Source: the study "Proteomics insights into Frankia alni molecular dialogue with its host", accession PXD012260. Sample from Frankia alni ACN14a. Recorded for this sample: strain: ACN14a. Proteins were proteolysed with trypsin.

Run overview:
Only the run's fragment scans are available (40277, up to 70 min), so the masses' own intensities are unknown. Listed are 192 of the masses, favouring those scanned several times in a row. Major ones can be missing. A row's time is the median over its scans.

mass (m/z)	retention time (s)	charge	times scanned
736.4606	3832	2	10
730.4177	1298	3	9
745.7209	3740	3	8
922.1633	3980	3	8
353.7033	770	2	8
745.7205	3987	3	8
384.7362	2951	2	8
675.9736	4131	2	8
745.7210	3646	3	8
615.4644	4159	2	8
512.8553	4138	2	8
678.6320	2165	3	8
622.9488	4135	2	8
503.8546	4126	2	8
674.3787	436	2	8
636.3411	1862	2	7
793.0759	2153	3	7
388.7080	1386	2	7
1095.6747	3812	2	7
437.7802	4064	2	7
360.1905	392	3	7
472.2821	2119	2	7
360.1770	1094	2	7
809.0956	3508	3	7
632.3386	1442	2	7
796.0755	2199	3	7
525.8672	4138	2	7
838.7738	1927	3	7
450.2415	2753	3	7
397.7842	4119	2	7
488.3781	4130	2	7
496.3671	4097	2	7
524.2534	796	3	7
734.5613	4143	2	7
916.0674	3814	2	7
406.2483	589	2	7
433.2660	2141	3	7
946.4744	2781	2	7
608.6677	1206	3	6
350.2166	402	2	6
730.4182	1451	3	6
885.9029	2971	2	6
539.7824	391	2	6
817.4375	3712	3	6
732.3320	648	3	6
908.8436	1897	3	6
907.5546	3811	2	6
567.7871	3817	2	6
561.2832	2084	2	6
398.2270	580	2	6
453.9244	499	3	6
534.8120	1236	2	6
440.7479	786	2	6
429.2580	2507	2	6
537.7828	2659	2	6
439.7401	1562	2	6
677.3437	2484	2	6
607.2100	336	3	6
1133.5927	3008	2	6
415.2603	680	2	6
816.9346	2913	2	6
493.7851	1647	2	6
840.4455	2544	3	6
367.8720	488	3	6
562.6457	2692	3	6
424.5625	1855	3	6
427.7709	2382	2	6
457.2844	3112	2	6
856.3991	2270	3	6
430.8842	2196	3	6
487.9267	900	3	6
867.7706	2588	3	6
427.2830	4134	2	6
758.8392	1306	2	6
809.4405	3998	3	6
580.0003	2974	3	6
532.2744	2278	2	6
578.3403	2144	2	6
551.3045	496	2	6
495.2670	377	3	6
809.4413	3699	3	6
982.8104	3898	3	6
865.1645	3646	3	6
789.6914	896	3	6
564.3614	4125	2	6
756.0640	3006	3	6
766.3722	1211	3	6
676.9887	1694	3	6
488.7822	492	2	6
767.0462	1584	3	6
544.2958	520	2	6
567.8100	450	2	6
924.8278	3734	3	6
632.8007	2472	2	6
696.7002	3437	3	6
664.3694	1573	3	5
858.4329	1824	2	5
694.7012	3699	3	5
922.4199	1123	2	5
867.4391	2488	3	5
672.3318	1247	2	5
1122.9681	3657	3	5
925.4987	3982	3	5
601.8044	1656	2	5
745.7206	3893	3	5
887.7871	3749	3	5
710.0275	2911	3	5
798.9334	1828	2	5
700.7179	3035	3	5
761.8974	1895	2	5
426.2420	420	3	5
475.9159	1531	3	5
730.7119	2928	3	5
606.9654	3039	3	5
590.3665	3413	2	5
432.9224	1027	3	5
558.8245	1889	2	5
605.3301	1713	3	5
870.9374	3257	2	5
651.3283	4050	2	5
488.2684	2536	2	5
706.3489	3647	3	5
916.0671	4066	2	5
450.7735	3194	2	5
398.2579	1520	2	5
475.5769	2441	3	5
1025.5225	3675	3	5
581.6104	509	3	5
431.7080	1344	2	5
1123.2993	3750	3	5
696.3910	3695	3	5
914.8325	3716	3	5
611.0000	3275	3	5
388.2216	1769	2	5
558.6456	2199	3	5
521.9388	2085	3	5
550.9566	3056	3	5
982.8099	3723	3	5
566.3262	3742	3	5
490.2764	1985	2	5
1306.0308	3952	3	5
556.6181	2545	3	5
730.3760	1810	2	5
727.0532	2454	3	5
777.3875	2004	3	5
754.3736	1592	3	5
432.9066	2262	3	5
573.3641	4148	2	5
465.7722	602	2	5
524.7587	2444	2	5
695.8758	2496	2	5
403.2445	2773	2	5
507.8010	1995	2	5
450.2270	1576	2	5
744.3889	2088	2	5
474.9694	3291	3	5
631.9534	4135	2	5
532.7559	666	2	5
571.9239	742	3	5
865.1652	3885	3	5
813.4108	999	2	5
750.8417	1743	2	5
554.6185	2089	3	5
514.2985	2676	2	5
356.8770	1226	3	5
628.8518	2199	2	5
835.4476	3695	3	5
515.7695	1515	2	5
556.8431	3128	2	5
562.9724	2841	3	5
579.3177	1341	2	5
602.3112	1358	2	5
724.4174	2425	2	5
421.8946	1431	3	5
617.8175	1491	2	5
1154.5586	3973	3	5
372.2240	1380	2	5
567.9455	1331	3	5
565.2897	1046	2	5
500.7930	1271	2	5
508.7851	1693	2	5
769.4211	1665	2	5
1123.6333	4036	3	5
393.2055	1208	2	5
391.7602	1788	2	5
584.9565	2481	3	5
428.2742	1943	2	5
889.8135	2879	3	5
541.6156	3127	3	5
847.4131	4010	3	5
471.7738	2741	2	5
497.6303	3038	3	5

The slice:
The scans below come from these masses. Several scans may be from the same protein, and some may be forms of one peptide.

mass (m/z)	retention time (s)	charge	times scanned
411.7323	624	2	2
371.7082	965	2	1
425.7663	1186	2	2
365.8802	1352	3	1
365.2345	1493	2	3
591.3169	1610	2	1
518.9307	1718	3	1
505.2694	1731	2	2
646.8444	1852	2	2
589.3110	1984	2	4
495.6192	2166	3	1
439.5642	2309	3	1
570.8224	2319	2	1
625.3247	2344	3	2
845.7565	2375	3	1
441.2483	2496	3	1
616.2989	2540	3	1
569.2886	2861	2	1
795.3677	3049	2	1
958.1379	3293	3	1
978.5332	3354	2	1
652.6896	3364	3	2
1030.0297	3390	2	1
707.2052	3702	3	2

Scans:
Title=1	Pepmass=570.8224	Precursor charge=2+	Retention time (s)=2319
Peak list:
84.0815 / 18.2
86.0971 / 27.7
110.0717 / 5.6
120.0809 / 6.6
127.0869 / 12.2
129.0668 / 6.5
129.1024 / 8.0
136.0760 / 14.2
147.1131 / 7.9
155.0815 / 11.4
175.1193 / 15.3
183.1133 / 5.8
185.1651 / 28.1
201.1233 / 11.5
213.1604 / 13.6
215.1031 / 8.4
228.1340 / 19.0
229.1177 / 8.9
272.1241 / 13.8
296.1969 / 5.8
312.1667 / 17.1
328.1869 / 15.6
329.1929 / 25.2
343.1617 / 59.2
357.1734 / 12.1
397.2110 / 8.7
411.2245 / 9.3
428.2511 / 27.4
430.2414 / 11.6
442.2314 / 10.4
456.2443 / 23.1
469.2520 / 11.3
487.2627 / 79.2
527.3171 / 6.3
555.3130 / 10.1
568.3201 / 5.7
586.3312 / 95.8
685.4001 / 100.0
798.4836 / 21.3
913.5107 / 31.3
Explained peaks: 175.1193: y(1) +R; 329.1929: y(3) +PG; 430.2414: y(4) +T; 487.2627: y(5) +G; 586.3312: y(6) +V; 685.4001: y(7) +V; 798.4836: y(8) +I; 913.5107: y(9) +D; 129.0668: b(2) +AG; 228.1340: b(3) +V; 343.1617: b(4) +D; 456.2443: b(5) +I; 555.3130: b(6) +V; 312.1667: y(3)-NH3; 469.2520: y(5)-H2O; 568.3201: y(6)-H2O; 428.2511: a(5); 527.3171: a(6); 127.0869: internal PG-CO; 155.0815: internal PG; 185.1651: internal IV-CO; 201.1233: internal DI-CO; 213.1604: internal IV; 215.1031: internal VD; 229.1177: internal DI; 272.1241: internal GVD; 328.1869: internal VDI; 86.0971: imm L/I
Plausible peptides:
1. AGVDIVVGTPGR 99%
From: RNA helicase (rhlE, Q0RCZ1)

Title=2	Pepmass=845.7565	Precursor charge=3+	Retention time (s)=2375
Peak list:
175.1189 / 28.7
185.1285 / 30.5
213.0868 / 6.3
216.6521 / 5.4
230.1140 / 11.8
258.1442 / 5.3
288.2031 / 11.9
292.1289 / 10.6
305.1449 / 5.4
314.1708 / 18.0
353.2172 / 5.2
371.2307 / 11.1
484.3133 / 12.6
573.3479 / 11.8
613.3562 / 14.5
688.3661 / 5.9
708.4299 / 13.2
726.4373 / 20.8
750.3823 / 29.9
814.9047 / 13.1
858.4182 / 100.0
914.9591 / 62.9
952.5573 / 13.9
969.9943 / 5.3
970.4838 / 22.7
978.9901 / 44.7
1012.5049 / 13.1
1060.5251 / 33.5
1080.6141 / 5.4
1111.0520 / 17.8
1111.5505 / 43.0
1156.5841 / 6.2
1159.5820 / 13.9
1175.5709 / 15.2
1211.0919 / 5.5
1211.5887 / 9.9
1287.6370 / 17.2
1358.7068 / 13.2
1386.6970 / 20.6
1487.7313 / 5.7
Explained peaks: 175.1189: y(1) +R; 288.2031: y(2) +L; 573.3479: y(4) +RE; 688.3661: y(5) +D; 750.3823: y(13)++; 814.9047: y(14)++ +E; 858.4182: y(15)++ +S; 914.9591: y(16)++ +I; 978.9901: y(17)++ +Q; 1060.5251: y(18)++ +Y; 1111.0520: y(19)++ +T; 1175.5709: y(20)++ +E; 1211.0919: y(21)++ +A; 185.1285: b(2) +LA; 314.1708: b(3) +E; 969.9943: y(17)-H2O++; 970.4838: y(17)-NH3++; 292.1289: internal YQ; 1111.5505: y(19)++ 13C; 1211.5887: y(21)++ 13C
Plausible peptides:
1. LAETYQISEGAQVQVNDDRELR at M+1 99%
From: AAA+ ATPase domain-containing protein (FRAAL0246, Q0RU21)

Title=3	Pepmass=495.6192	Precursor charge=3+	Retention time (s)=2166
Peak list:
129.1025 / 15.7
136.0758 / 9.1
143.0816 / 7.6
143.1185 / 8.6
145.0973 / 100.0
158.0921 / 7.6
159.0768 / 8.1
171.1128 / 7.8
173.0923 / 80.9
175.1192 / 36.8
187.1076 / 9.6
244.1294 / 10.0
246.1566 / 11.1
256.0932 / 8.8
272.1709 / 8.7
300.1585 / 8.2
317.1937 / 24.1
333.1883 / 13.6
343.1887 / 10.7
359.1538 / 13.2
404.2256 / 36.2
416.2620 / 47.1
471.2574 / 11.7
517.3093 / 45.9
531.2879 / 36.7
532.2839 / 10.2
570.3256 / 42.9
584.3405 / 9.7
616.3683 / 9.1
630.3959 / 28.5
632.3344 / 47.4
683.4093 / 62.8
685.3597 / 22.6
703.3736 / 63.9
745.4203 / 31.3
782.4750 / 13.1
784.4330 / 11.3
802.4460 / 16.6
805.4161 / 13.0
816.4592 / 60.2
Explained peaks: 175.1192: y(1) +R; 246.1566: y(2) +A; 317.1937: y(3) +A; 416.2620: y(4) +V; 531.2879: y(5) +D; 632.3344: y(6) +T; 703.3736: y(7) +A; 802.4460: y(8) +V; 471.2574: b(5); 570.3256: b(6) +V; 683.4093: b(7) +L; 782.4750: b(8) +V; 158.0921: y(1)-NH3; 685.3597: y(7)-H2O; 343.1887: y(7)-H2O++; 784.4330: y(8)-H2O; 143.0816: internal AA; 143.1185: internal VA-CO; 145.0973: internal AT-CO; 171.1128: internal VA; 173.0923: internal AT
Plausible peptides:
1. AGKVDVLVATDVAAR 99%
From: RNA helicase (rhlE, Q0RCZ1)

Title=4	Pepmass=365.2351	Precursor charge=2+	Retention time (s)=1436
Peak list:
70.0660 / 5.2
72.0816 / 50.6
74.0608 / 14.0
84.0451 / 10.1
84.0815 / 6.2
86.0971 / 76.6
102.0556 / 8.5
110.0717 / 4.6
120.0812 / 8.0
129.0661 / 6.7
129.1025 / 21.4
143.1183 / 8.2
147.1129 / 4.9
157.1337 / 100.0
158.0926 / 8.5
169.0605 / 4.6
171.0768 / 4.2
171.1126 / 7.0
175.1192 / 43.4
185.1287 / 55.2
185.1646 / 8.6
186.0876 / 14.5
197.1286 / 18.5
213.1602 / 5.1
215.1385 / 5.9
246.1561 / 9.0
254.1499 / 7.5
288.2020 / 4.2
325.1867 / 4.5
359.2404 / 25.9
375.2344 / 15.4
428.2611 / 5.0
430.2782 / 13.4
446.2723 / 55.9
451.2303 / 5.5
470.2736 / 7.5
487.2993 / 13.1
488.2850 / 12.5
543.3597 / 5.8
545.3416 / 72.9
Explained peaks: 175.1192: y(1) +R; 375.2344: y(3) +TV; 446.2723: y(4) +A; 545.3416: y(5) +V; 185.1287: b(2) +AL; 158.0926: y(1)-NH3; 428.2611: y(4)-H2O; 157.1337: a(2); 143.1183: internal VA-CO; 171.1126: internal VA; 185.1646: internal LV-CO; 213.1602: internal LV; 72.0816: imm V; 74.0608: imm T; 86.0971: imm L/I
Plausible peptides:
1. ALVATVR 95%
From: Short-chain dehydrogenase/reductase (FRAAL3477, Q0RK39)

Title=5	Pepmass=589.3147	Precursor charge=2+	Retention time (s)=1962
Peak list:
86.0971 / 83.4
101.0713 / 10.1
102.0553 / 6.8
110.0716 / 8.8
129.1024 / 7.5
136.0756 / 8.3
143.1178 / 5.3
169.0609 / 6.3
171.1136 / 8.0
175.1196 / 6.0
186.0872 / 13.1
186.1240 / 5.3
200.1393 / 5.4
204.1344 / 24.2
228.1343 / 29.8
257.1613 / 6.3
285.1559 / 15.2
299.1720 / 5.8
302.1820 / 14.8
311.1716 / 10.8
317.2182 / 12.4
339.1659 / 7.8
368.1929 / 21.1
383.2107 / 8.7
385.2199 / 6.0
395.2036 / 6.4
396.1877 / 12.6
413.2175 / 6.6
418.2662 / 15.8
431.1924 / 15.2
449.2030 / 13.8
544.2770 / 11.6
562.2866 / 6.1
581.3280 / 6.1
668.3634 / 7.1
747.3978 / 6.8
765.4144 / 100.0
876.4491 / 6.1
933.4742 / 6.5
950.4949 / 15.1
Explained peaks: 204.1344: y(2) +GK; 317.2182: y(3) +I; 418.2662: y(4) +T; 581.3280: y(5) +Y; 668.3634: y(6) +S; 765.4144: y(7) +P; 383.2107: y(7)++; 950.4949: y(9) +GQ; 228.1343: b(3) +GGL; 285.1559: b(4) +G; 413.2175: b(5) +Q; 129.1024: y(1)-H2O; 186.1240: y(2)-H2O; 747.3978: y(7)-H2O; 876.4491: y(8)-NH3; 933.4742: y(9)-NH3; 395.2036: b(5)-H2O; 396.1877: b(5)-NH3; 200.1393: a(3); 257.1613: a(4); 385.2199: a(5); 143.1178: internal GL-CO; 171.1136: internal GL; 186.0872: internal GQ; 299.1720: internal LGQ; 449.2030: internal PSYT; 562.2866: internal PSYTI; 86.0971: imm L/I; 101.0713: imm Q; 136.0756: imm Y
Plausible peptides:
1. GGLGQPSYTIGK 99%
From: Short-chain dehydrogenase, SDR family (FRAAL0322, Q0RTV0)

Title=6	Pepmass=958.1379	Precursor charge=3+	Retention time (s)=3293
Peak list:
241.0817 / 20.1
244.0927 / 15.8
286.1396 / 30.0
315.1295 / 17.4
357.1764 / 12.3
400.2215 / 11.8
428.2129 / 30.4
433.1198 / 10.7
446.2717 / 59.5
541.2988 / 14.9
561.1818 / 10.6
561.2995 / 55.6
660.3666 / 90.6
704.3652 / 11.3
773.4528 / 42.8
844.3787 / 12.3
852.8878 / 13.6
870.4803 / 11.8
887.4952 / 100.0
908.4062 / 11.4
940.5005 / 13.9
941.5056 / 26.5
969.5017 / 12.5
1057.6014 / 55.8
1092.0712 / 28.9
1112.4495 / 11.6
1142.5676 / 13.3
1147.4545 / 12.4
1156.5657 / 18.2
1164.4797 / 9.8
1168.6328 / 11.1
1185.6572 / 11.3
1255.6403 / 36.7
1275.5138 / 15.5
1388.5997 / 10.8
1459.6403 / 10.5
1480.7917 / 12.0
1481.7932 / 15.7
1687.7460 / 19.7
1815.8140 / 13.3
Explained peaks: 446.2717: y(4); 561.2995: y(5) +D; 660.3666: y(6) +V; 773.4528: y(7) +L; 887.4952: y(8) +N; 1057.6014: y(10) +VA; 1185.6572: y(11) +Q; 286.1396: b(3) +LGD; 357.1764: b(4) +A; 428.2129: b(5) +A; 541.2988: b(6) +L; 704.3652: b(7) +Y; 940.5005: b(9) +VH; 1156.5657: b(11) +TD; 1255.6403: b(12) +V; 1687.7460: b(16); 844.3787: b(16)++; 1815.8140: b(17) +Q; 908.4062: b(17)++; 870.4803: y(8)-NH3; 941.5056: y(9)-NH3; 1168.6328: y(11)-NH3; 400.2215: a(5); 244.0927: internal DQ; 315.1295: internal GDAA; 433.1198: internal SDDD
Plausible peptides:
1. LGDAALYVHTDVSDDDQVANLVDTAVR 99%
From: Short-chain dehydrogenase, SDR family (FRAAL0322, Q0RTV0)

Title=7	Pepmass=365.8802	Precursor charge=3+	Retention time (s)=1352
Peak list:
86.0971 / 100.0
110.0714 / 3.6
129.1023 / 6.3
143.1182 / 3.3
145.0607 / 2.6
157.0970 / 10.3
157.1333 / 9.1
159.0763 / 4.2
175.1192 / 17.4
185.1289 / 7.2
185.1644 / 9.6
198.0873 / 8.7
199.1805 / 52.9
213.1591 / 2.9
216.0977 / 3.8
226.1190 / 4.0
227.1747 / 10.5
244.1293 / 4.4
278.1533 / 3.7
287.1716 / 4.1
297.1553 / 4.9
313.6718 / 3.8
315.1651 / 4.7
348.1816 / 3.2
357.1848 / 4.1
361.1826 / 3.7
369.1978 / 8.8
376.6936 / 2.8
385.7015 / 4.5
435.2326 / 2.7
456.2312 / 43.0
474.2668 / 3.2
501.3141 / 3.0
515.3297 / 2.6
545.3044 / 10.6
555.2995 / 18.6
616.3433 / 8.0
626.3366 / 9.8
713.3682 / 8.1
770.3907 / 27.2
Explained peaks: 175.1192: y(1) +R; 369.1978: y(3) +GH; 456.2312: y(4) +S; 555.2995: y(5) +V; 278.1533: y(5)++; 626.3366: y(6) +A; 313.6718: y(6)++; 713.3682: y(7) +S; 357.1848: y(7)++; 770.3907: y(8) +G; 385.7015: y(8)++; 435.2326: y(9)++ +V; 227.1747: b(2) +LI; 348.1816: y(7)-H2O++; 376.6936: y(8)-H2O++; 199.1805: a(2); 129.1023: internal VG-CO; 145.0607: internal GS; 157.0970: internal VG; 159.0763: internal SA; 185.1644: internal IV-CO; 198.0873: internal GSA-H2O; 213.1591: internal IV; 216.0977: internal GSA; 226.1190: internal VGS-H2O; 244.1293: internal VGS; 315.1651: internal VGSA; 86.0971: imm L/I; 110.0714: imm H
Plausible peptides:
1. LIVGSAVSGHR 99%
From: Short-chain dehydrogenase, SDR family (FRAAL0322, Q0RTV0)

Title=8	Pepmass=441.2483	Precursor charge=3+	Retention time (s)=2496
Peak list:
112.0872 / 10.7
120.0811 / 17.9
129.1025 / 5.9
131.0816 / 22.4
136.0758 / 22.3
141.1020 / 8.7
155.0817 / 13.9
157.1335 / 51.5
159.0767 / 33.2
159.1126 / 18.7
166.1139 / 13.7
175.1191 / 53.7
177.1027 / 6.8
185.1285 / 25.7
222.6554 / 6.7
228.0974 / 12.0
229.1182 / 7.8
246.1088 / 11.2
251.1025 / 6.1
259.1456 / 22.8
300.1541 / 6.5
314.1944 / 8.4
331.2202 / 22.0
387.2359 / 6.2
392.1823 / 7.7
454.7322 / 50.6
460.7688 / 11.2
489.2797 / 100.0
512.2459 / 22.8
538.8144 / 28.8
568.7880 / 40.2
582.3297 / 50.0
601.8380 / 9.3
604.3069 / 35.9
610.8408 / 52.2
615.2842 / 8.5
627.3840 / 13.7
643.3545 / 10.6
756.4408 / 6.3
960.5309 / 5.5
Explained peaks: 175.1191: y(1) +R; 331.2202: y(2) +R; 166.1139: y(2)++; 222.6554: y(3)++ +L; 387.2359: y(6)++ +LSE; 460.7688: y(7)++ +F; 489.2797: y(8)++ +G; 538.8144: y(9)++ +V; 582.3297: y(10)++ +S; 610.8408: y(11)++ +G; 159.0767: b(2) +TG; 246.1088: b(3) +S; 314.1944: y(2)-NH3; 643.3545: y(5)-NH3; 756.4408: y(6)-NH3; 960.5309: y(8)-NH3; 601.8380: y(11)-H2O++; 228.0974: b(3)-H2O; 131.0816: a(2); 112.0872: imm R-NH3; 120.0811: imm F
Plausible peptides:
1. TGSVGFLSELRR 90%
From: AAA+ ATPase domain-containing protein (FRAAL0246, Q0RU21)

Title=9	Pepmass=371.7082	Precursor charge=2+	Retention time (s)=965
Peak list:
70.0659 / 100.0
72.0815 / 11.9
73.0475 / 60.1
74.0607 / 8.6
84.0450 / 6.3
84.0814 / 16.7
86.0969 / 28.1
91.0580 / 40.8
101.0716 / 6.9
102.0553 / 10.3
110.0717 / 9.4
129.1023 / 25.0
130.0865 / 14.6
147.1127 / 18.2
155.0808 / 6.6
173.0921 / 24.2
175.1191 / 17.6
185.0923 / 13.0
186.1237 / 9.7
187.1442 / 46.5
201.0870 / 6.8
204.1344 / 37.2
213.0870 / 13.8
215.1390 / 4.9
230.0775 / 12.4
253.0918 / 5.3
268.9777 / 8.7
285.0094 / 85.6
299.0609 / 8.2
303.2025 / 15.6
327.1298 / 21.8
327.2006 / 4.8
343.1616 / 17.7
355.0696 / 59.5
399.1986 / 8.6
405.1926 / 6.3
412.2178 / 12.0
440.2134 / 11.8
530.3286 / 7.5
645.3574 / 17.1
Explained peaks: 147.1127: y(1) +K; 204.1344: y(2) +G; 303.2025: y(3) +V; 530.3286: y(5) +NL; 645.3574: y(6) +D; 213.0870: b(2) +PD; 327.1298: b(3) +N; 440.2134: b(4) +L; 129.1023: y(1)-H2O; 130.0865: y(1)-NH3; 186.1237: y(2)-H2O; 185.0923: a(2); 412.2178: a(4); 327.2006: internal NLV; 343.1616: internal DNL; 70.0659: imm P; 72.0815: imm V; 84.0814: imm K-NH3; 86.0969: imm L/I
Plausible peptides:
1. PDNLVGK 99%
From: Short-chain dehydrogenase, SDR family (FRAAL0322, Q0RTV0)

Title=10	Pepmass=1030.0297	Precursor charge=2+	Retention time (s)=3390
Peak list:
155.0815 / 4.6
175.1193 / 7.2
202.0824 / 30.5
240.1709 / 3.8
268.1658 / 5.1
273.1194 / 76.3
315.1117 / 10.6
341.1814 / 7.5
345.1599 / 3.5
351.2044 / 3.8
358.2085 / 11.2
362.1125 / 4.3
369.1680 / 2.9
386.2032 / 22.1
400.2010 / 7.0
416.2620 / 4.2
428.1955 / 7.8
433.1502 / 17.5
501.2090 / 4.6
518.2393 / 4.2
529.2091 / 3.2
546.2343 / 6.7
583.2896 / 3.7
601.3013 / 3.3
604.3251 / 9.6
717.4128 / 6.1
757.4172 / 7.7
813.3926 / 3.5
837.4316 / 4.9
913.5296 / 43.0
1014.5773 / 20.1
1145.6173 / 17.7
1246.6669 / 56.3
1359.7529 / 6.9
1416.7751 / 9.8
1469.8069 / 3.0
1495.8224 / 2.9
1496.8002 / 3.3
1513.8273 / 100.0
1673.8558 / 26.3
Explained peaks: 175.1193: y(1) +R; 416.2620: y(4) +GIA; 604.3251: y(6) +GM; 717.4128: y(7) +L; 913.5296: y(9) +PV; 1014.5773: y(10) +T; 1145.6173: y(11) +M; 1246.6669: y(12) +T; 1359.7529: y(13) +I; 1416.7751: y(14) +G; 1513.8273: y(15) +P; 757.4172: y(15)++; 1673.8558: y(16) +C(cam); 837.4316: y(16)++; 202.0824: b(2) +SN; 273.1194: b(3) +A; 386.2032: b(4) +I; 546.2343: b(5) +C(cam); 813.3926: b(8) +PGI; 1495.8224: y(15)-H2O; 1496.8002: y(15)-NH3; 529.2091: b(5)-NH3; 358.2085: a(4); 518.2393: a(5); 155.0815: internal PG; 268.1658: internal PGI; 315.1117: internal C(cam)PG; 345.1599: internal AIC(cam); 428.1955: internal IC(cam)PG; 601.3013: internal PGITMT
Plausible peptides:
1. SNAIC(cam)PGITMTPVLGMGIAR 99%
From: Short-chain dehydrogenase, SDR family (FRAAL0322, Q0RTV0)

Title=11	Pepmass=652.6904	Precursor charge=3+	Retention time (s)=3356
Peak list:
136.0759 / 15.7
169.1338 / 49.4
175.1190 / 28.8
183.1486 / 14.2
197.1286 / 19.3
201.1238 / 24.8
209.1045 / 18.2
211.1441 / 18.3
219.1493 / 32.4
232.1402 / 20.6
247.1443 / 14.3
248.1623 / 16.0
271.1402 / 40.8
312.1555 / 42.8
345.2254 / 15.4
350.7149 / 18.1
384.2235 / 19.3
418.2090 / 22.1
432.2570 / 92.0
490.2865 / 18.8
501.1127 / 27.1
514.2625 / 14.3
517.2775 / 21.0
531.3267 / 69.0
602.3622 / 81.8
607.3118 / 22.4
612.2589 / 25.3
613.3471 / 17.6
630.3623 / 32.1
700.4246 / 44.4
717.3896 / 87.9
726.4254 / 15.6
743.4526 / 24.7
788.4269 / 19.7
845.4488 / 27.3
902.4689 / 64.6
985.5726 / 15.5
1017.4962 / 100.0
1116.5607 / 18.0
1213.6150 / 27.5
Explained peaks: 175.1190: y(1) +R; 232.1402: y(2) +G; 345.2254: y(3) +L; 432.2570: y(4) +S; 531.3267: y(5) +V; 602.3622: y(6) +A; 717.3896: y(7) +D; 788.4269: y(8) +A; 845.4488: y(9) +G; 902.4689: y(10) +G; 1017.4962: y(11) +D; 1116.5607: y(12) +V; 1213.6150: y(13) +P; 607.3118: y(13)++; 247.1443: b(2) +FV; 418.2090: b(4) +NG; 517.2775: b(5) +V; 630.3623: b(6) +I; 743.4526: b(7) +L; 726.4254: b(7)-NH3; 219.1493: a(2); 169.1338: internal PV-CO; 183.1486: internal LP-CO; 197.1286: internal PV; 201.1238: internal SL; 211.1441: internal LP; 271.1402: internal VNG; 312.1555: internal PVD; 384.2235: internal NGVI
Plausible peptides:
1. FVNGVILPVDGGADAVSLGR 99%
From: Short-chain dehydrogenase, SDR family (FRAAL0322, Q0RTV0)

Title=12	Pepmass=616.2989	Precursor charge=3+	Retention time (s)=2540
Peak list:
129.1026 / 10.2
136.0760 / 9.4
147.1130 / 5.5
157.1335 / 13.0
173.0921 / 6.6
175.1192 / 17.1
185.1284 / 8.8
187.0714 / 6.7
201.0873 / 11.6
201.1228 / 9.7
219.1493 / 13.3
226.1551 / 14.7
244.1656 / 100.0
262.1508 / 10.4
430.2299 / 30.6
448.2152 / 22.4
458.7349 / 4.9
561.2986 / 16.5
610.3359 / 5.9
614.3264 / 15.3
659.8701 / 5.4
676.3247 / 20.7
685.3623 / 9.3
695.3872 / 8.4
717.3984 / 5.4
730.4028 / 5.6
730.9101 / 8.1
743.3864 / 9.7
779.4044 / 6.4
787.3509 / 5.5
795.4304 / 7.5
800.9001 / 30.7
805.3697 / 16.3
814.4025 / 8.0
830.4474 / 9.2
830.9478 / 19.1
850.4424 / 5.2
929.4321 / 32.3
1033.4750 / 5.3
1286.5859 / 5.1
Explained peaks: 175.1192: y(1) +R; 262.1508: y(2) +S; 448.2152: y(4) +GE; 561.2986: y(5) +L; 676.3247: y(6) +D; 805.3697: y(7) +E; 1033.4750: y(9) +DL; 614.3264: b(6); 685.3623: b(7) +A; 814.4025: b(8) +E; 929.4321: b(9) +D; 1286.5859: b(12) +LED; 787.3509: y(7)-H2O
Plausible peptides:
1. TRAGLDAEDLEDLGESR 99%
From: RNA helicase (rhlE, Q0RCZ1)

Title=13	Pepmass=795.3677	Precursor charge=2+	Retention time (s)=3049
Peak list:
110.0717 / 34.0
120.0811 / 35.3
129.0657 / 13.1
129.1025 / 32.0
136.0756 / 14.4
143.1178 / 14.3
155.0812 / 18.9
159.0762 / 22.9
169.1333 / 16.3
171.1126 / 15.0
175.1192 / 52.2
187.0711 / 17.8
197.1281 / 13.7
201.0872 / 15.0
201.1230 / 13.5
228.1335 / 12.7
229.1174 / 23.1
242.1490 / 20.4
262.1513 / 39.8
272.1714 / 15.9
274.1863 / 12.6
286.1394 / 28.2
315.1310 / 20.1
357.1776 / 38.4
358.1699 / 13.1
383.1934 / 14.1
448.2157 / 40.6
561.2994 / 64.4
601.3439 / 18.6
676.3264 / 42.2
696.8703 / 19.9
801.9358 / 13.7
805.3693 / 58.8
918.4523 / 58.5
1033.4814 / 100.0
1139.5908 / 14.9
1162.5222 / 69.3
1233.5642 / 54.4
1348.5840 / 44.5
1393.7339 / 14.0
Relative to scan 12, this peptide measures about 257.15 Da lighter. Recurring here: that scan's y(1), y(2), y(4), y(5), y(6), y(7) and y(9). Shifted by that mass: that scan's b(6) to 357.1776 (b(4) here).
Explained peaks: 175.1192: y(1) +R; 262.1513: y(2) +S; 448.2157: y(4) +GE; 561.2994: y(5) +L; 676.3264: y(6) +D; 805.3693: y(7) +E; 918.4523: y(8) +L; 1033.4814: y(9) +D; 1162.5222: y(10) +E; 1233.5642: y(11) +A; 1348.5840: y(12) +D; 129.0657: b(2) +AG; 242.1490: b(3) +L; 357.1776: b(4) +D; 143.1178: internal GL-CO; 159.0762: internal DA-CO; 171.1126: internal GL; 187.0711: internal DA; 201.0872: internal AE; 201.1230: internal LD-CO; 229.1174: internal LD; 286.1394: internal GLD
Plausible peptides:
1. AGLDAEDLEDLGESR 99%
From: RNA helicase (rhlE, Q0RCZ1)

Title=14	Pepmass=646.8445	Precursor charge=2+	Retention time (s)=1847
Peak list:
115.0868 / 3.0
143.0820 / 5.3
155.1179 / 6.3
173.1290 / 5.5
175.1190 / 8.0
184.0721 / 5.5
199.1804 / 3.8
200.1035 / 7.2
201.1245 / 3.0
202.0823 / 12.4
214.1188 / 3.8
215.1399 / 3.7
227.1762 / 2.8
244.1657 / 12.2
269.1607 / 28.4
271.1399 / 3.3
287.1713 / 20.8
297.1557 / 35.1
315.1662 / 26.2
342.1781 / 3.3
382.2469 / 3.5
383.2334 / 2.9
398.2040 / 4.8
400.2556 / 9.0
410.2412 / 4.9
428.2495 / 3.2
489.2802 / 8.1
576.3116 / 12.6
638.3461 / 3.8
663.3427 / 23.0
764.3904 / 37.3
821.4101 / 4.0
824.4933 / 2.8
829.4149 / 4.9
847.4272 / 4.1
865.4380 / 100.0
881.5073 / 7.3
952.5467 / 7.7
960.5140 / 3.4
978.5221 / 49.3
Explained peaks: 175.1190: y(1) +R; 489.2802: y(5); 576.3116: y(6) +S; 663.3427: y(7) +S; 764.3904: y(8) +T; 865.4380: y(9) +T; 978.5221: y(10) +I; 202.0823: b(3) +GGS; 315.1662: b(4) +I; 428.2495: b(5) +I; 847.4272: y(9)-H2O; 960.5140: y(10)-H2O; 184.0721: b(3)-H2O; 297.1557: b(4)-H2O; 410.2412: b(5)-H2O; 287.1713: a(4); 400.2556: a(5); 173.1290: internal SI-CO; 199.1804: internal II-CO; 201.1245: internal SI; 215.1399: internal IT; 227.1762: internal II
Plausible peptides:
1. GGSIITTSSGSGLR 99%
From: Short-chain dehydrogenase, SDR family (FRAAL0322, Q0RTV0)
Likely also present: AAAQAGPDAVVVPK (2+, m/z 647.36): 143.0820: b(2); 214.1188: b(3); 244.1657: y(2); 342.1781: b(4); 824.4933: y(8); 881.5073: y(9); 952.5467: y(10)

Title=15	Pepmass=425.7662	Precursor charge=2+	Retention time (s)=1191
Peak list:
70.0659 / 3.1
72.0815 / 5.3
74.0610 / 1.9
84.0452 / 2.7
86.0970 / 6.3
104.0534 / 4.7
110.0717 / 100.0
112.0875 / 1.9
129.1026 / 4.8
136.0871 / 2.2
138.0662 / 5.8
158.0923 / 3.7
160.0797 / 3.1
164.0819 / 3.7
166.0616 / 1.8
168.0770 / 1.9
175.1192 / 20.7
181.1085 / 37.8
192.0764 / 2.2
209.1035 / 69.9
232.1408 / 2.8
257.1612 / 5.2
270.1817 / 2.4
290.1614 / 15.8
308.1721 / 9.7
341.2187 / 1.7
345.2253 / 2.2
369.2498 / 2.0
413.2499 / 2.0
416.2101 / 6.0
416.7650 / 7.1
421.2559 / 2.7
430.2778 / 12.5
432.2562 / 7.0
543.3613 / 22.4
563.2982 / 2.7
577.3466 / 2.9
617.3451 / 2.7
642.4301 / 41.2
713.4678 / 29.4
Explained peaks: 175.1192: y(1) +R; 430.2778: y(4) +GVV; 543.3613: y(5) +I; 642.4301: y(6) +V; 713.4678: y(7) +A; 209.1035: b(2) +HA; 308.1721: b(3) +V; 421.2559: b(4) +I; 577.3466: b(6) +GV; 158.0923: y(1)-NH3; 257.1612: y(2)-NH3; 413.2499: y(4)-NH3; 290.1614: b(3)-H2O; 181.1085: a(2); 416.7650: p-H2O++; 270.1817: internal VIG; 341.2187: internal AVIG; 369.2498: internal VIGV; 72.0815: imm V; 86.0970: imm L/I; 110.0717: imm H; 112.0875: imm R-NH3
Plausible peptides:
1. HAVIGVVR 99%
From: Short-chain dehydrogenase, SDR family (FRAAL0322, Q0RTV0)

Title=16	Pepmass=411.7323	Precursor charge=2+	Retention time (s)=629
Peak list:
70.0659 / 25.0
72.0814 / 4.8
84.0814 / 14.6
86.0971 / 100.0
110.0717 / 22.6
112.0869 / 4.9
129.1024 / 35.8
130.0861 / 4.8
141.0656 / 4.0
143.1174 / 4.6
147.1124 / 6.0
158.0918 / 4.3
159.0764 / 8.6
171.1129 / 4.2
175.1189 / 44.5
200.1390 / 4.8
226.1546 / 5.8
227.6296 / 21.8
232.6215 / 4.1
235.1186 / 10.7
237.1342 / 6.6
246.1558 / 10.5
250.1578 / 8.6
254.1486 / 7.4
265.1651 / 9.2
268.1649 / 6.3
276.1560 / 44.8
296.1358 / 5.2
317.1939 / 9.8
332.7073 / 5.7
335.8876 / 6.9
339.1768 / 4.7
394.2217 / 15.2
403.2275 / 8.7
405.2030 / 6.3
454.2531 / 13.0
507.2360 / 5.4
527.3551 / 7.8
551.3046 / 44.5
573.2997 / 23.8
Explained peaks: 175.1189: y(1) +R; 246.1558: y(2) +A; 317.1939: y(3) +A; 454.2531: y(4) +H; 227.6296: y(4)++; 551.3046: y(5) +P; 276.1560: y(5)++; 159.0764: b(2) +GT; 158.0918: y(1)-NH3; 141.0656: b(2)-H2O; 254.1486: b(3)-H2O; 235.1186: internal PH; 70.0659: imm P; 86.0971: imm L/I; 110.0717: imm H; 112.0869: imm R-NH3
Plausible peptides:
1. GTLPHAAR 99%
From: RNA helicase (rhlE, Q0RCZ1)

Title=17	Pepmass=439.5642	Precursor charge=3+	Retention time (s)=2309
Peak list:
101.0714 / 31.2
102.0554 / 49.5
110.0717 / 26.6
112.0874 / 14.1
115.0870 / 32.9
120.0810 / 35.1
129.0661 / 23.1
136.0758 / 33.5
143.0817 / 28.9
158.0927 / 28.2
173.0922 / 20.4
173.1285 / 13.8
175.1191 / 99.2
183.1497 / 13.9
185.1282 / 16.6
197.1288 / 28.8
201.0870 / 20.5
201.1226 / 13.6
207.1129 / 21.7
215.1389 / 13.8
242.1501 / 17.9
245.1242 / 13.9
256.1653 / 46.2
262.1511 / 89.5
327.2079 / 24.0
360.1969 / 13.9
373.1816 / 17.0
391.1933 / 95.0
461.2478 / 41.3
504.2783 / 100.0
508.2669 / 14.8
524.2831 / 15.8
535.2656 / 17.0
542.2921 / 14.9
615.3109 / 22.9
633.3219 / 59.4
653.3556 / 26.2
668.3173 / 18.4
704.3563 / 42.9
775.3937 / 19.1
Explained peaks: 175.1191: y(1) +R; 262.1511: y(2) +S; 391.1933: y(3) +E; 504.2783: y(4) +I; 633.3219: y(5) +E; 704.3563: y(6) +A; 775.3937: y(7) +A; 129.0661: b(2) +AG; 242.1501: b(3) +L; 542.2921: b(6) +QTA; 158.0927: y(1)-NH3; 245.1242: y(2)-NH3; 373.1816: y(3)-H2O; 615.3109: y(5)-H2O; 524.2831: b(6)-H2O; 101.0714: a(2); 115.0870: internal AA-CO; 143.0817: internal AA; 173.0922: internal TA; 201.0870: internal AE; 102.0554: imm E; 112.0874: imm R-NH3
Plausible peptides:
1. AGLQTAAAEIESR 99%
From: Short-chain dehydrogenase/reductase (FRAAL3477, Q0RK39)

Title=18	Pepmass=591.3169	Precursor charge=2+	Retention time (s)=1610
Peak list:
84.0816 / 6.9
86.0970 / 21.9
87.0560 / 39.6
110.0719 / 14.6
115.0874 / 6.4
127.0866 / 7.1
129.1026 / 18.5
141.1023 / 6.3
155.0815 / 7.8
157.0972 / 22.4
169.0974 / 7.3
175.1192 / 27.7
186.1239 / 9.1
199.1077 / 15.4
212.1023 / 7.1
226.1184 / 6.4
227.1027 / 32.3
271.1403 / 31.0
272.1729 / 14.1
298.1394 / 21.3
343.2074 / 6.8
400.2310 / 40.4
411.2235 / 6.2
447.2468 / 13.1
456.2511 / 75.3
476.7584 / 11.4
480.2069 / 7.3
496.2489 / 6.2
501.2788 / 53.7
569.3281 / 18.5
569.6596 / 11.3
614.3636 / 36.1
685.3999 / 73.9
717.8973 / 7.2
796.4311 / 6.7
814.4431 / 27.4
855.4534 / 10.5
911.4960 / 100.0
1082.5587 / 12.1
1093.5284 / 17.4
Explained peaks: 175.1192: y(1) +R; 343.2074: y(3) +PA; 400.2310: y(4) +G; 501.2788: y(5) +T; 614.3636: y(6) +L; 685.3999: y(7) +A; 814.4431: y(8) +E; 911.4960: y(9) +P; 456.2511: y(9)++; 1082.5587: y(11) +GN; 157.0972: b(2) +VG; 271.1403: b(3) +N; 796.4311: y(8)-H2O; 447.2468: y(9)-H2O++; 480.2069: b(5)-NH3; 129.1026: a(2); 127.0866: internal GP-CO; 141.1023: internal PA-CO; 155.0815: internal GP; 169.0974: internal PA; 199.1077: internal PE-CO; 212.1023: internal NP; 226.1184: internal GPA; 227.1027: internal PE; 298.1394: internal PEA; 411.2235: internal PEAL; 86.0970: imm L/I; 87.0560: imm N
Plausible peptides:
1. VGNPEALTGPAR 99%
From: AAA+ ATPase domain-containing protein (FRAAL0246, Q0RU21)

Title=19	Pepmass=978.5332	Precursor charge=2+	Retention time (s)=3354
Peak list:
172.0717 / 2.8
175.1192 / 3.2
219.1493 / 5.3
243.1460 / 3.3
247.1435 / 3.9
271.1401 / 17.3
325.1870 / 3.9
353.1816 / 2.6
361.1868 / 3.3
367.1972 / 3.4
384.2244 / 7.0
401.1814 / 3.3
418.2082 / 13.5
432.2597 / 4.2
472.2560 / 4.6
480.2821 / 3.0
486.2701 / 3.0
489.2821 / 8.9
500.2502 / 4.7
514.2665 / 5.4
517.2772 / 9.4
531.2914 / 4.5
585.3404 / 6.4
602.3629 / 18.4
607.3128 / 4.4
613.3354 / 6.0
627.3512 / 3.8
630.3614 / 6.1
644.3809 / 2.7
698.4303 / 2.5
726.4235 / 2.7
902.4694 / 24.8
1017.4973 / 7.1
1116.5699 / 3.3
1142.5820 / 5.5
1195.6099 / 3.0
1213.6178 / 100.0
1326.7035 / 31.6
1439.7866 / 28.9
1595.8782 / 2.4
Same neutral mass as scan 11, in a different charge state and at about the same time. Recurring here: that scan's y(1), y(4), y(6), y(10), y(11), y(12), y(13) and y(13)++.
Explained peaks: 175.1192: y(1) +R; 432.2597: y(4) +SLG; 602.3629: y(6) +AV; 902.4694: y(10); 1017.4973: y(11) +D; 1116.5699: y(12) +V; 1213.6178: y(13) +P; 607.3128: y(13)++; 1326.7035: y(14) +L; 1439.7866: y(15) +I; 1595.8782: y(17) +GV; 247.1435: b(2) +FV; 361.1868: b(3) +N; 418.2082: b(4) +G; 517.2772: b(5) +V; 630.3614: b(6) +I; 585.3404: y(6)-NH3; 1195.6099: y(13)-H2O; 401.1814: b(4)-NH3; 500.2502: b(5)-NH3; 613.3354: b(6)-NH3; 726.4235: b(7)-NH3; 219.1493: a(2); 489.2821: a(5); 172.0717: internal NG; 271.1401: internal VNG; 384.2244: internal NGVI
Plausible peptides:
1. FVNGVILPVDGGADAVSLGR 99%
From: Short-chain dehydrogenase, SDR family (FRAAL0322, Q0RTV0)

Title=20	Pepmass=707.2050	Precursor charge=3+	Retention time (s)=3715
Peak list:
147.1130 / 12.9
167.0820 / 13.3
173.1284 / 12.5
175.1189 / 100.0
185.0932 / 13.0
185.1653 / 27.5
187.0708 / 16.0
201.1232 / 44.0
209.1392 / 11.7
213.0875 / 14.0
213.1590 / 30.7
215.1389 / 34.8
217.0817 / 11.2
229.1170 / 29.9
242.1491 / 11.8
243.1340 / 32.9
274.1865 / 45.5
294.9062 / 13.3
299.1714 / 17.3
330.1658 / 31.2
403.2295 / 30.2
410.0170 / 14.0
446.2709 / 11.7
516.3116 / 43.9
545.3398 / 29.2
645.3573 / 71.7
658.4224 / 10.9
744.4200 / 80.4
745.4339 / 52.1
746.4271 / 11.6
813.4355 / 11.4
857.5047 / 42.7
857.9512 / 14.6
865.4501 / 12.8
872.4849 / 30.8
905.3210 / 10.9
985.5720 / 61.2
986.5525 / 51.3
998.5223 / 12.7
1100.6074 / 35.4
Explained peaks: no ion series assigned
Plausible peptides: unassigned
Several fragments fit a peptide of similar m/z: ADMVDDEEILELVELEVR (3+, m/z 706.35): 175.1189: y(1); 187.0708: b(2); 274.1865: y(2); 403.2295: y(3); 516.3116: y(4); 645.3573: y(5); 744.4200: y(6); 857.5047: y(7); 905.3210: b(8); 986.5525: y(8)

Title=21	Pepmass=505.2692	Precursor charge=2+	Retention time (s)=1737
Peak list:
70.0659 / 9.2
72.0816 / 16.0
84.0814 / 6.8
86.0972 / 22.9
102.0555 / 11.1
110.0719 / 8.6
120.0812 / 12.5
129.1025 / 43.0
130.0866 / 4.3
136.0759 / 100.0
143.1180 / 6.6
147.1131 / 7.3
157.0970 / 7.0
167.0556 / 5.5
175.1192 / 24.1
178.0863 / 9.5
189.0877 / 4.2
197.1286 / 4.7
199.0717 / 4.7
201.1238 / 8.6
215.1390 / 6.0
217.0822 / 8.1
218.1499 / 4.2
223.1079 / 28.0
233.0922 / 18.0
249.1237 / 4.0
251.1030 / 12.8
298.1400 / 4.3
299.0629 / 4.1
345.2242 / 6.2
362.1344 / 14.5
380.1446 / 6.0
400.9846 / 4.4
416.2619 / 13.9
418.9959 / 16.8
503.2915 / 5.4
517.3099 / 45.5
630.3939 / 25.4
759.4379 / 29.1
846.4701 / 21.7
Explained peaks: 175.1192: y(1) +R; 345.2242: y(3) +AV; 416.2619: y(4) +A; 517.3099: y(5) +T; 630.3939: y(6) +I; 759.4379: y(7) +E; 846.4701: y(8) +S; 251.1030: b(2) +YS; 380.1446: b(3) +E; 233.0922: b(2)-H2O; 362.1344: b(3)-H2O; 223.1079: a(2); 189.0877: internal SE-CO; 197.1286: internal IT-H2O; 199.0717: internal SE-H2O; 215.1390: internal IT; 217.0822: internal SE; 72.0816: imm V; 86.0972: imm L/I; 102.0555: imm E; 136.0759: imm Y
Plausible peptides:
1. YSEITAAVR 99%
From: Short-chain dehydrogenase, SDR family (FRAAL0322, Q0RTV0)

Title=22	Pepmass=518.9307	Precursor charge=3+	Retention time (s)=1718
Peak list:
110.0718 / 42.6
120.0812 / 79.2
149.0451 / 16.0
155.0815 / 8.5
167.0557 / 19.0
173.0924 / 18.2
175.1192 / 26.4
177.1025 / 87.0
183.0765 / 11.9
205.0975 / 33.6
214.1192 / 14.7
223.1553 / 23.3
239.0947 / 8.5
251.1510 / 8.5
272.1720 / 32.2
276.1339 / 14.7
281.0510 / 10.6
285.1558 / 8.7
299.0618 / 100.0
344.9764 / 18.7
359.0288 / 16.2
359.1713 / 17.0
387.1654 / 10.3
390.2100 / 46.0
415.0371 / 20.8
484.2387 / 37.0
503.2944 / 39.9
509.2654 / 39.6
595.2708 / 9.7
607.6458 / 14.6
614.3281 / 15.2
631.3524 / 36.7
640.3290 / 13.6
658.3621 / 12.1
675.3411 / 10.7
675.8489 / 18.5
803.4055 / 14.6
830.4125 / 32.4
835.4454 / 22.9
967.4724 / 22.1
Explained peaks: 175.1192: y(1) +R; 658.3621: y(6); 830.4125: y(8) +GD; 967.4724: y(9) +H; 484.2387: y(9)++; 640.3290: y(13)++; 675.8489: y(14)++ +A; 205.0975: b(2) +GF; 276.1339: b(3) +A; 177.1025: a(2); 214.1192: internal AAA; 285.1558: internal AAAA; 110.0718: imm H; 120.0812: imm F
Plausible peptides:
1. GFAAAAVHGDLGQGQR 90%
From: RNA helicase (rhlE, Q0RCZ1)
Likely also present: EAGFQISQR (2+, m/z 518.27): 390.2100: y(3); 503.2944: y(4); 631.3524: y(5); 835.4454: y(7)

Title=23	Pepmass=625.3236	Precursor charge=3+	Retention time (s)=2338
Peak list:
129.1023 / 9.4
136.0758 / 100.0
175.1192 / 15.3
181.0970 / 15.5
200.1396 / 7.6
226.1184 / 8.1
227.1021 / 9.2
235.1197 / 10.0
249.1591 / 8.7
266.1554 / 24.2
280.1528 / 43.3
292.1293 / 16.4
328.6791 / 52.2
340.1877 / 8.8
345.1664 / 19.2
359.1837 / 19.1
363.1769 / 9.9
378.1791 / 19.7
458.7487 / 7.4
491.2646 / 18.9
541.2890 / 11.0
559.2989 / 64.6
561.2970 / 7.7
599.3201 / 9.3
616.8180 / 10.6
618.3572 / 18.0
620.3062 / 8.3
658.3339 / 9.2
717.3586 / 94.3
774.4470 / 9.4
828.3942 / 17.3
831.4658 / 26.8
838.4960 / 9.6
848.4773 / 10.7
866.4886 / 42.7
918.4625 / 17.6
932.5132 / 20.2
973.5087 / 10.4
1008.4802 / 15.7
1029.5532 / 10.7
Explained peaks: 378.1791: y(3) +C(cam)AK; 491.2646: y(4) +L; 620.3062: y(5) +E; 717.3586: y(6) +P; 359.1837: y(6)++; 1008.4802: y(8) +YQ; 658.3339: y(11)++ +PPI; 235.1197: b(2) +HP; 363.1769: b(3) +Q; 559.2989: b(5) +PV; 280.1528: b(5)++; 328.6791: b(6)++ +P; 866.4886: b(8) +PI; 1029.5532: b(9) +Y; 129.1023: y(1)-H2O; 200.1396: y(2)-H2O; 828.3942: y(7)-NH3; 345.1664: b(3)-H2O; 541.2890: b(5)-H2O; 848.4773: b(8)-H2O; 838.4960: a(8); 226.1184: internal PQ; 227.1021: internal PE; 292.1293: internal YQ; 340.1877: internal PEL; 599.3201: internal PPIYQ; 136.0758: imm Y
Plausible peptides:
1. HPQPVPPIYQPELC(cam)AK 99%
From: Short-chain dehydrogenase/reductase (FRAAL3477, Q0RK39)

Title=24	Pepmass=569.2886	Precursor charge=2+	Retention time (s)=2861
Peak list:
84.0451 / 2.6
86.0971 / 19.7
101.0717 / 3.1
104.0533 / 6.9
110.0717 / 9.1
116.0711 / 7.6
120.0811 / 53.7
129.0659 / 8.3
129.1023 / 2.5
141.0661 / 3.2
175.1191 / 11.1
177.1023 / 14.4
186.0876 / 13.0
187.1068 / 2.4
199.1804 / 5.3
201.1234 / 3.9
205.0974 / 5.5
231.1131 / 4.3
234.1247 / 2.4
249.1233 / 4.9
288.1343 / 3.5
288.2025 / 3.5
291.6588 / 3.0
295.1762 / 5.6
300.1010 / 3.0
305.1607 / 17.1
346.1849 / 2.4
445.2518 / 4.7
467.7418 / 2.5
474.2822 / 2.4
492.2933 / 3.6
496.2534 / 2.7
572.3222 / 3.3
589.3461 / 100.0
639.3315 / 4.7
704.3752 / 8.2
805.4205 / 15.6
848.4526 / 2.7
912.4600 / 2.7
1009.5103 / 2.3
Explained peaks: 175.1191: y(1) +R; 288.2025: y(2) +L; 492.2933: y(4) +GF; 589.3461: y(5) +P; 295.1762: y(5)++; 704.3752: y(6) +D; 805.4205: y(7) +T; 1009.5103: y(9) +GF; 129.0659: b(2) +AG; 186.0876: b(3) +G; 474.2822: y(4)-H2O; 572.3222: y(5)-NH3; 467.7418: y(8)-H2O++; 496.2534: y(9)-H2O++; 101.0717: a(2); 177.1023: internal GF-CO; 205.0974: internal GF; 231.1131: internal FT-H2O; 249.1233: internal FT; 86.0971: imm L/I; 120.0811: imm F
Plausible peptides:
1. AGGFTDPGFLR 99%
From: Short-chain dehydrogenase/reductase (FRAAL3477, Q0RK39)

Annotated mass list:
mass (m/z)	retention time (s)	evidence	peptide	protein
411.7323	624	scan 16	GTLPHAAR	rhlE
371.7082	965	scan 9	PDNLVGK	Short-chain dehydrogenase, SDR family (Q0RTV0)
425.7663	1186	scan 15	HAVIGVVR	Short-chain dehydrogenase, SDR family (Q0RTV0)
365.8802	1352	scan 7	LIVGSAVSGHR	Short-chain dehydrogenase, SDR family (Q0RTV0)
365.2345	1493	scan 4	ALVATVR	Short-chain dehydrogenase/reductase (Q0RK39)
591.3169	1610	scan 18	VGNPEALTGPAR	AAA+ ATPase domain-containing protein (Q0RU21)
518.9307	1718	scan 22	GFAAAAVHGDLGQGQR	rhlE
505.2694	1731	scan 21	YSEITAAVR	Short-chain dehydrogenase, SDR family (Q0RTV0)
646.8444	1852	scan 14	GGSIITTSSGSGLR	Short-chain dehydrogenase, SDR family (Q0RTV0)
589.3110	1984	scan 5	GGLGQPSYTIGK	Short-chain dehydrogenase, SDR family (Q0RTV0)
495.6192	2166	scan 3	AGKVDVLVATDVAAR	rhlE
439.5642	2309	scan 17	AGLQTAAAEIESR	Short-chain dehydrogenase/reductase (Q0RK39)
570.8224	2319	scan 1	AGVDIVVGTPGR	rhlE
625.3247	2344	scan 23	HPQPVPPIYQPELC(cam)AK	Short-chain dehydrogenase/reductase (Q0RK39)
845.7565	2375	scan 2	LAETYQISEGAQVQVNDDRELR at M+1	AAA+ ATPase domain-containing protein (Q0RU21)
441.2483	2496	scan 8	TGSVGFLSELRR	AAA+ ATPase domain-containing protein (Q0RU21)
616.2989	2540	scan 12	TRAGLDAEDLEDLGESR	rhlE
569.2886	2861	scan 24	AGGFTDPGFLR	Short-chain dehydrogenase/reductase (Q0RK39)
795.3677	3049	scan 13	AGLDAEDLEDLGESR	rhlE
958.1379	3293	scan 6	LGDAALYVHTDVSDDDQVANLVDTAVR	Short-chain dehydrogenase, SDR family (Q0RTV0)
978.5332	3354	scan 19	FVNGVILPVDGGADAVSLGR	Short-chain dehydrogenase, SDR family (Q0RTV0)
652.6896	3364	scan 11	FVNGVILPVDGGADAVSLGR	Short-chain dehydrogenase, SDR family (Q0RTV0)
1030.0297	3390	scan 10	SNAIC(cam)PGITMTPVLGMGIAR	Short-chain dehydrogenase, SDR family (Q0RTV0)
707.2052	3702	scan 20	unassigned	-

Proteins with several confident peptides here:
- Scans 1, 3, 12, 13, 16 and 22: 6 peptides of RNA helicase (rhlE, Q0RCZ1). These scans cover residues 101-112, 248-263, 272-286 and 372-396 of its 532 residues.
- Scans 2, 8 and 18: 3 peptides of AAA+ ATPase domain-containing protein (FRAAL0246, Q0RU21). These scans cover residues 205-226, 389-400 and 921-932 of its 996 residues.
- Scans 4, 17, 23 and 24: 4 peptides of Short-chain dehydrogenase/reductase (FRAAL3477, Q0RK39). These scans cover residues 50-62, 214-229, 308-318 and 330-336 of its 360 residues.
- Scans 5, 6, 7, 9, 10, 11, 14, 15, 19 and 21: 9 peptides of Short-chain dehydrogenase, SDR family (FRAAL0322, Q0RTV0). These scans cover residues 2-8, 51-77, 112-122, 134-167, 180-199 and 242-270 of its 276 residues.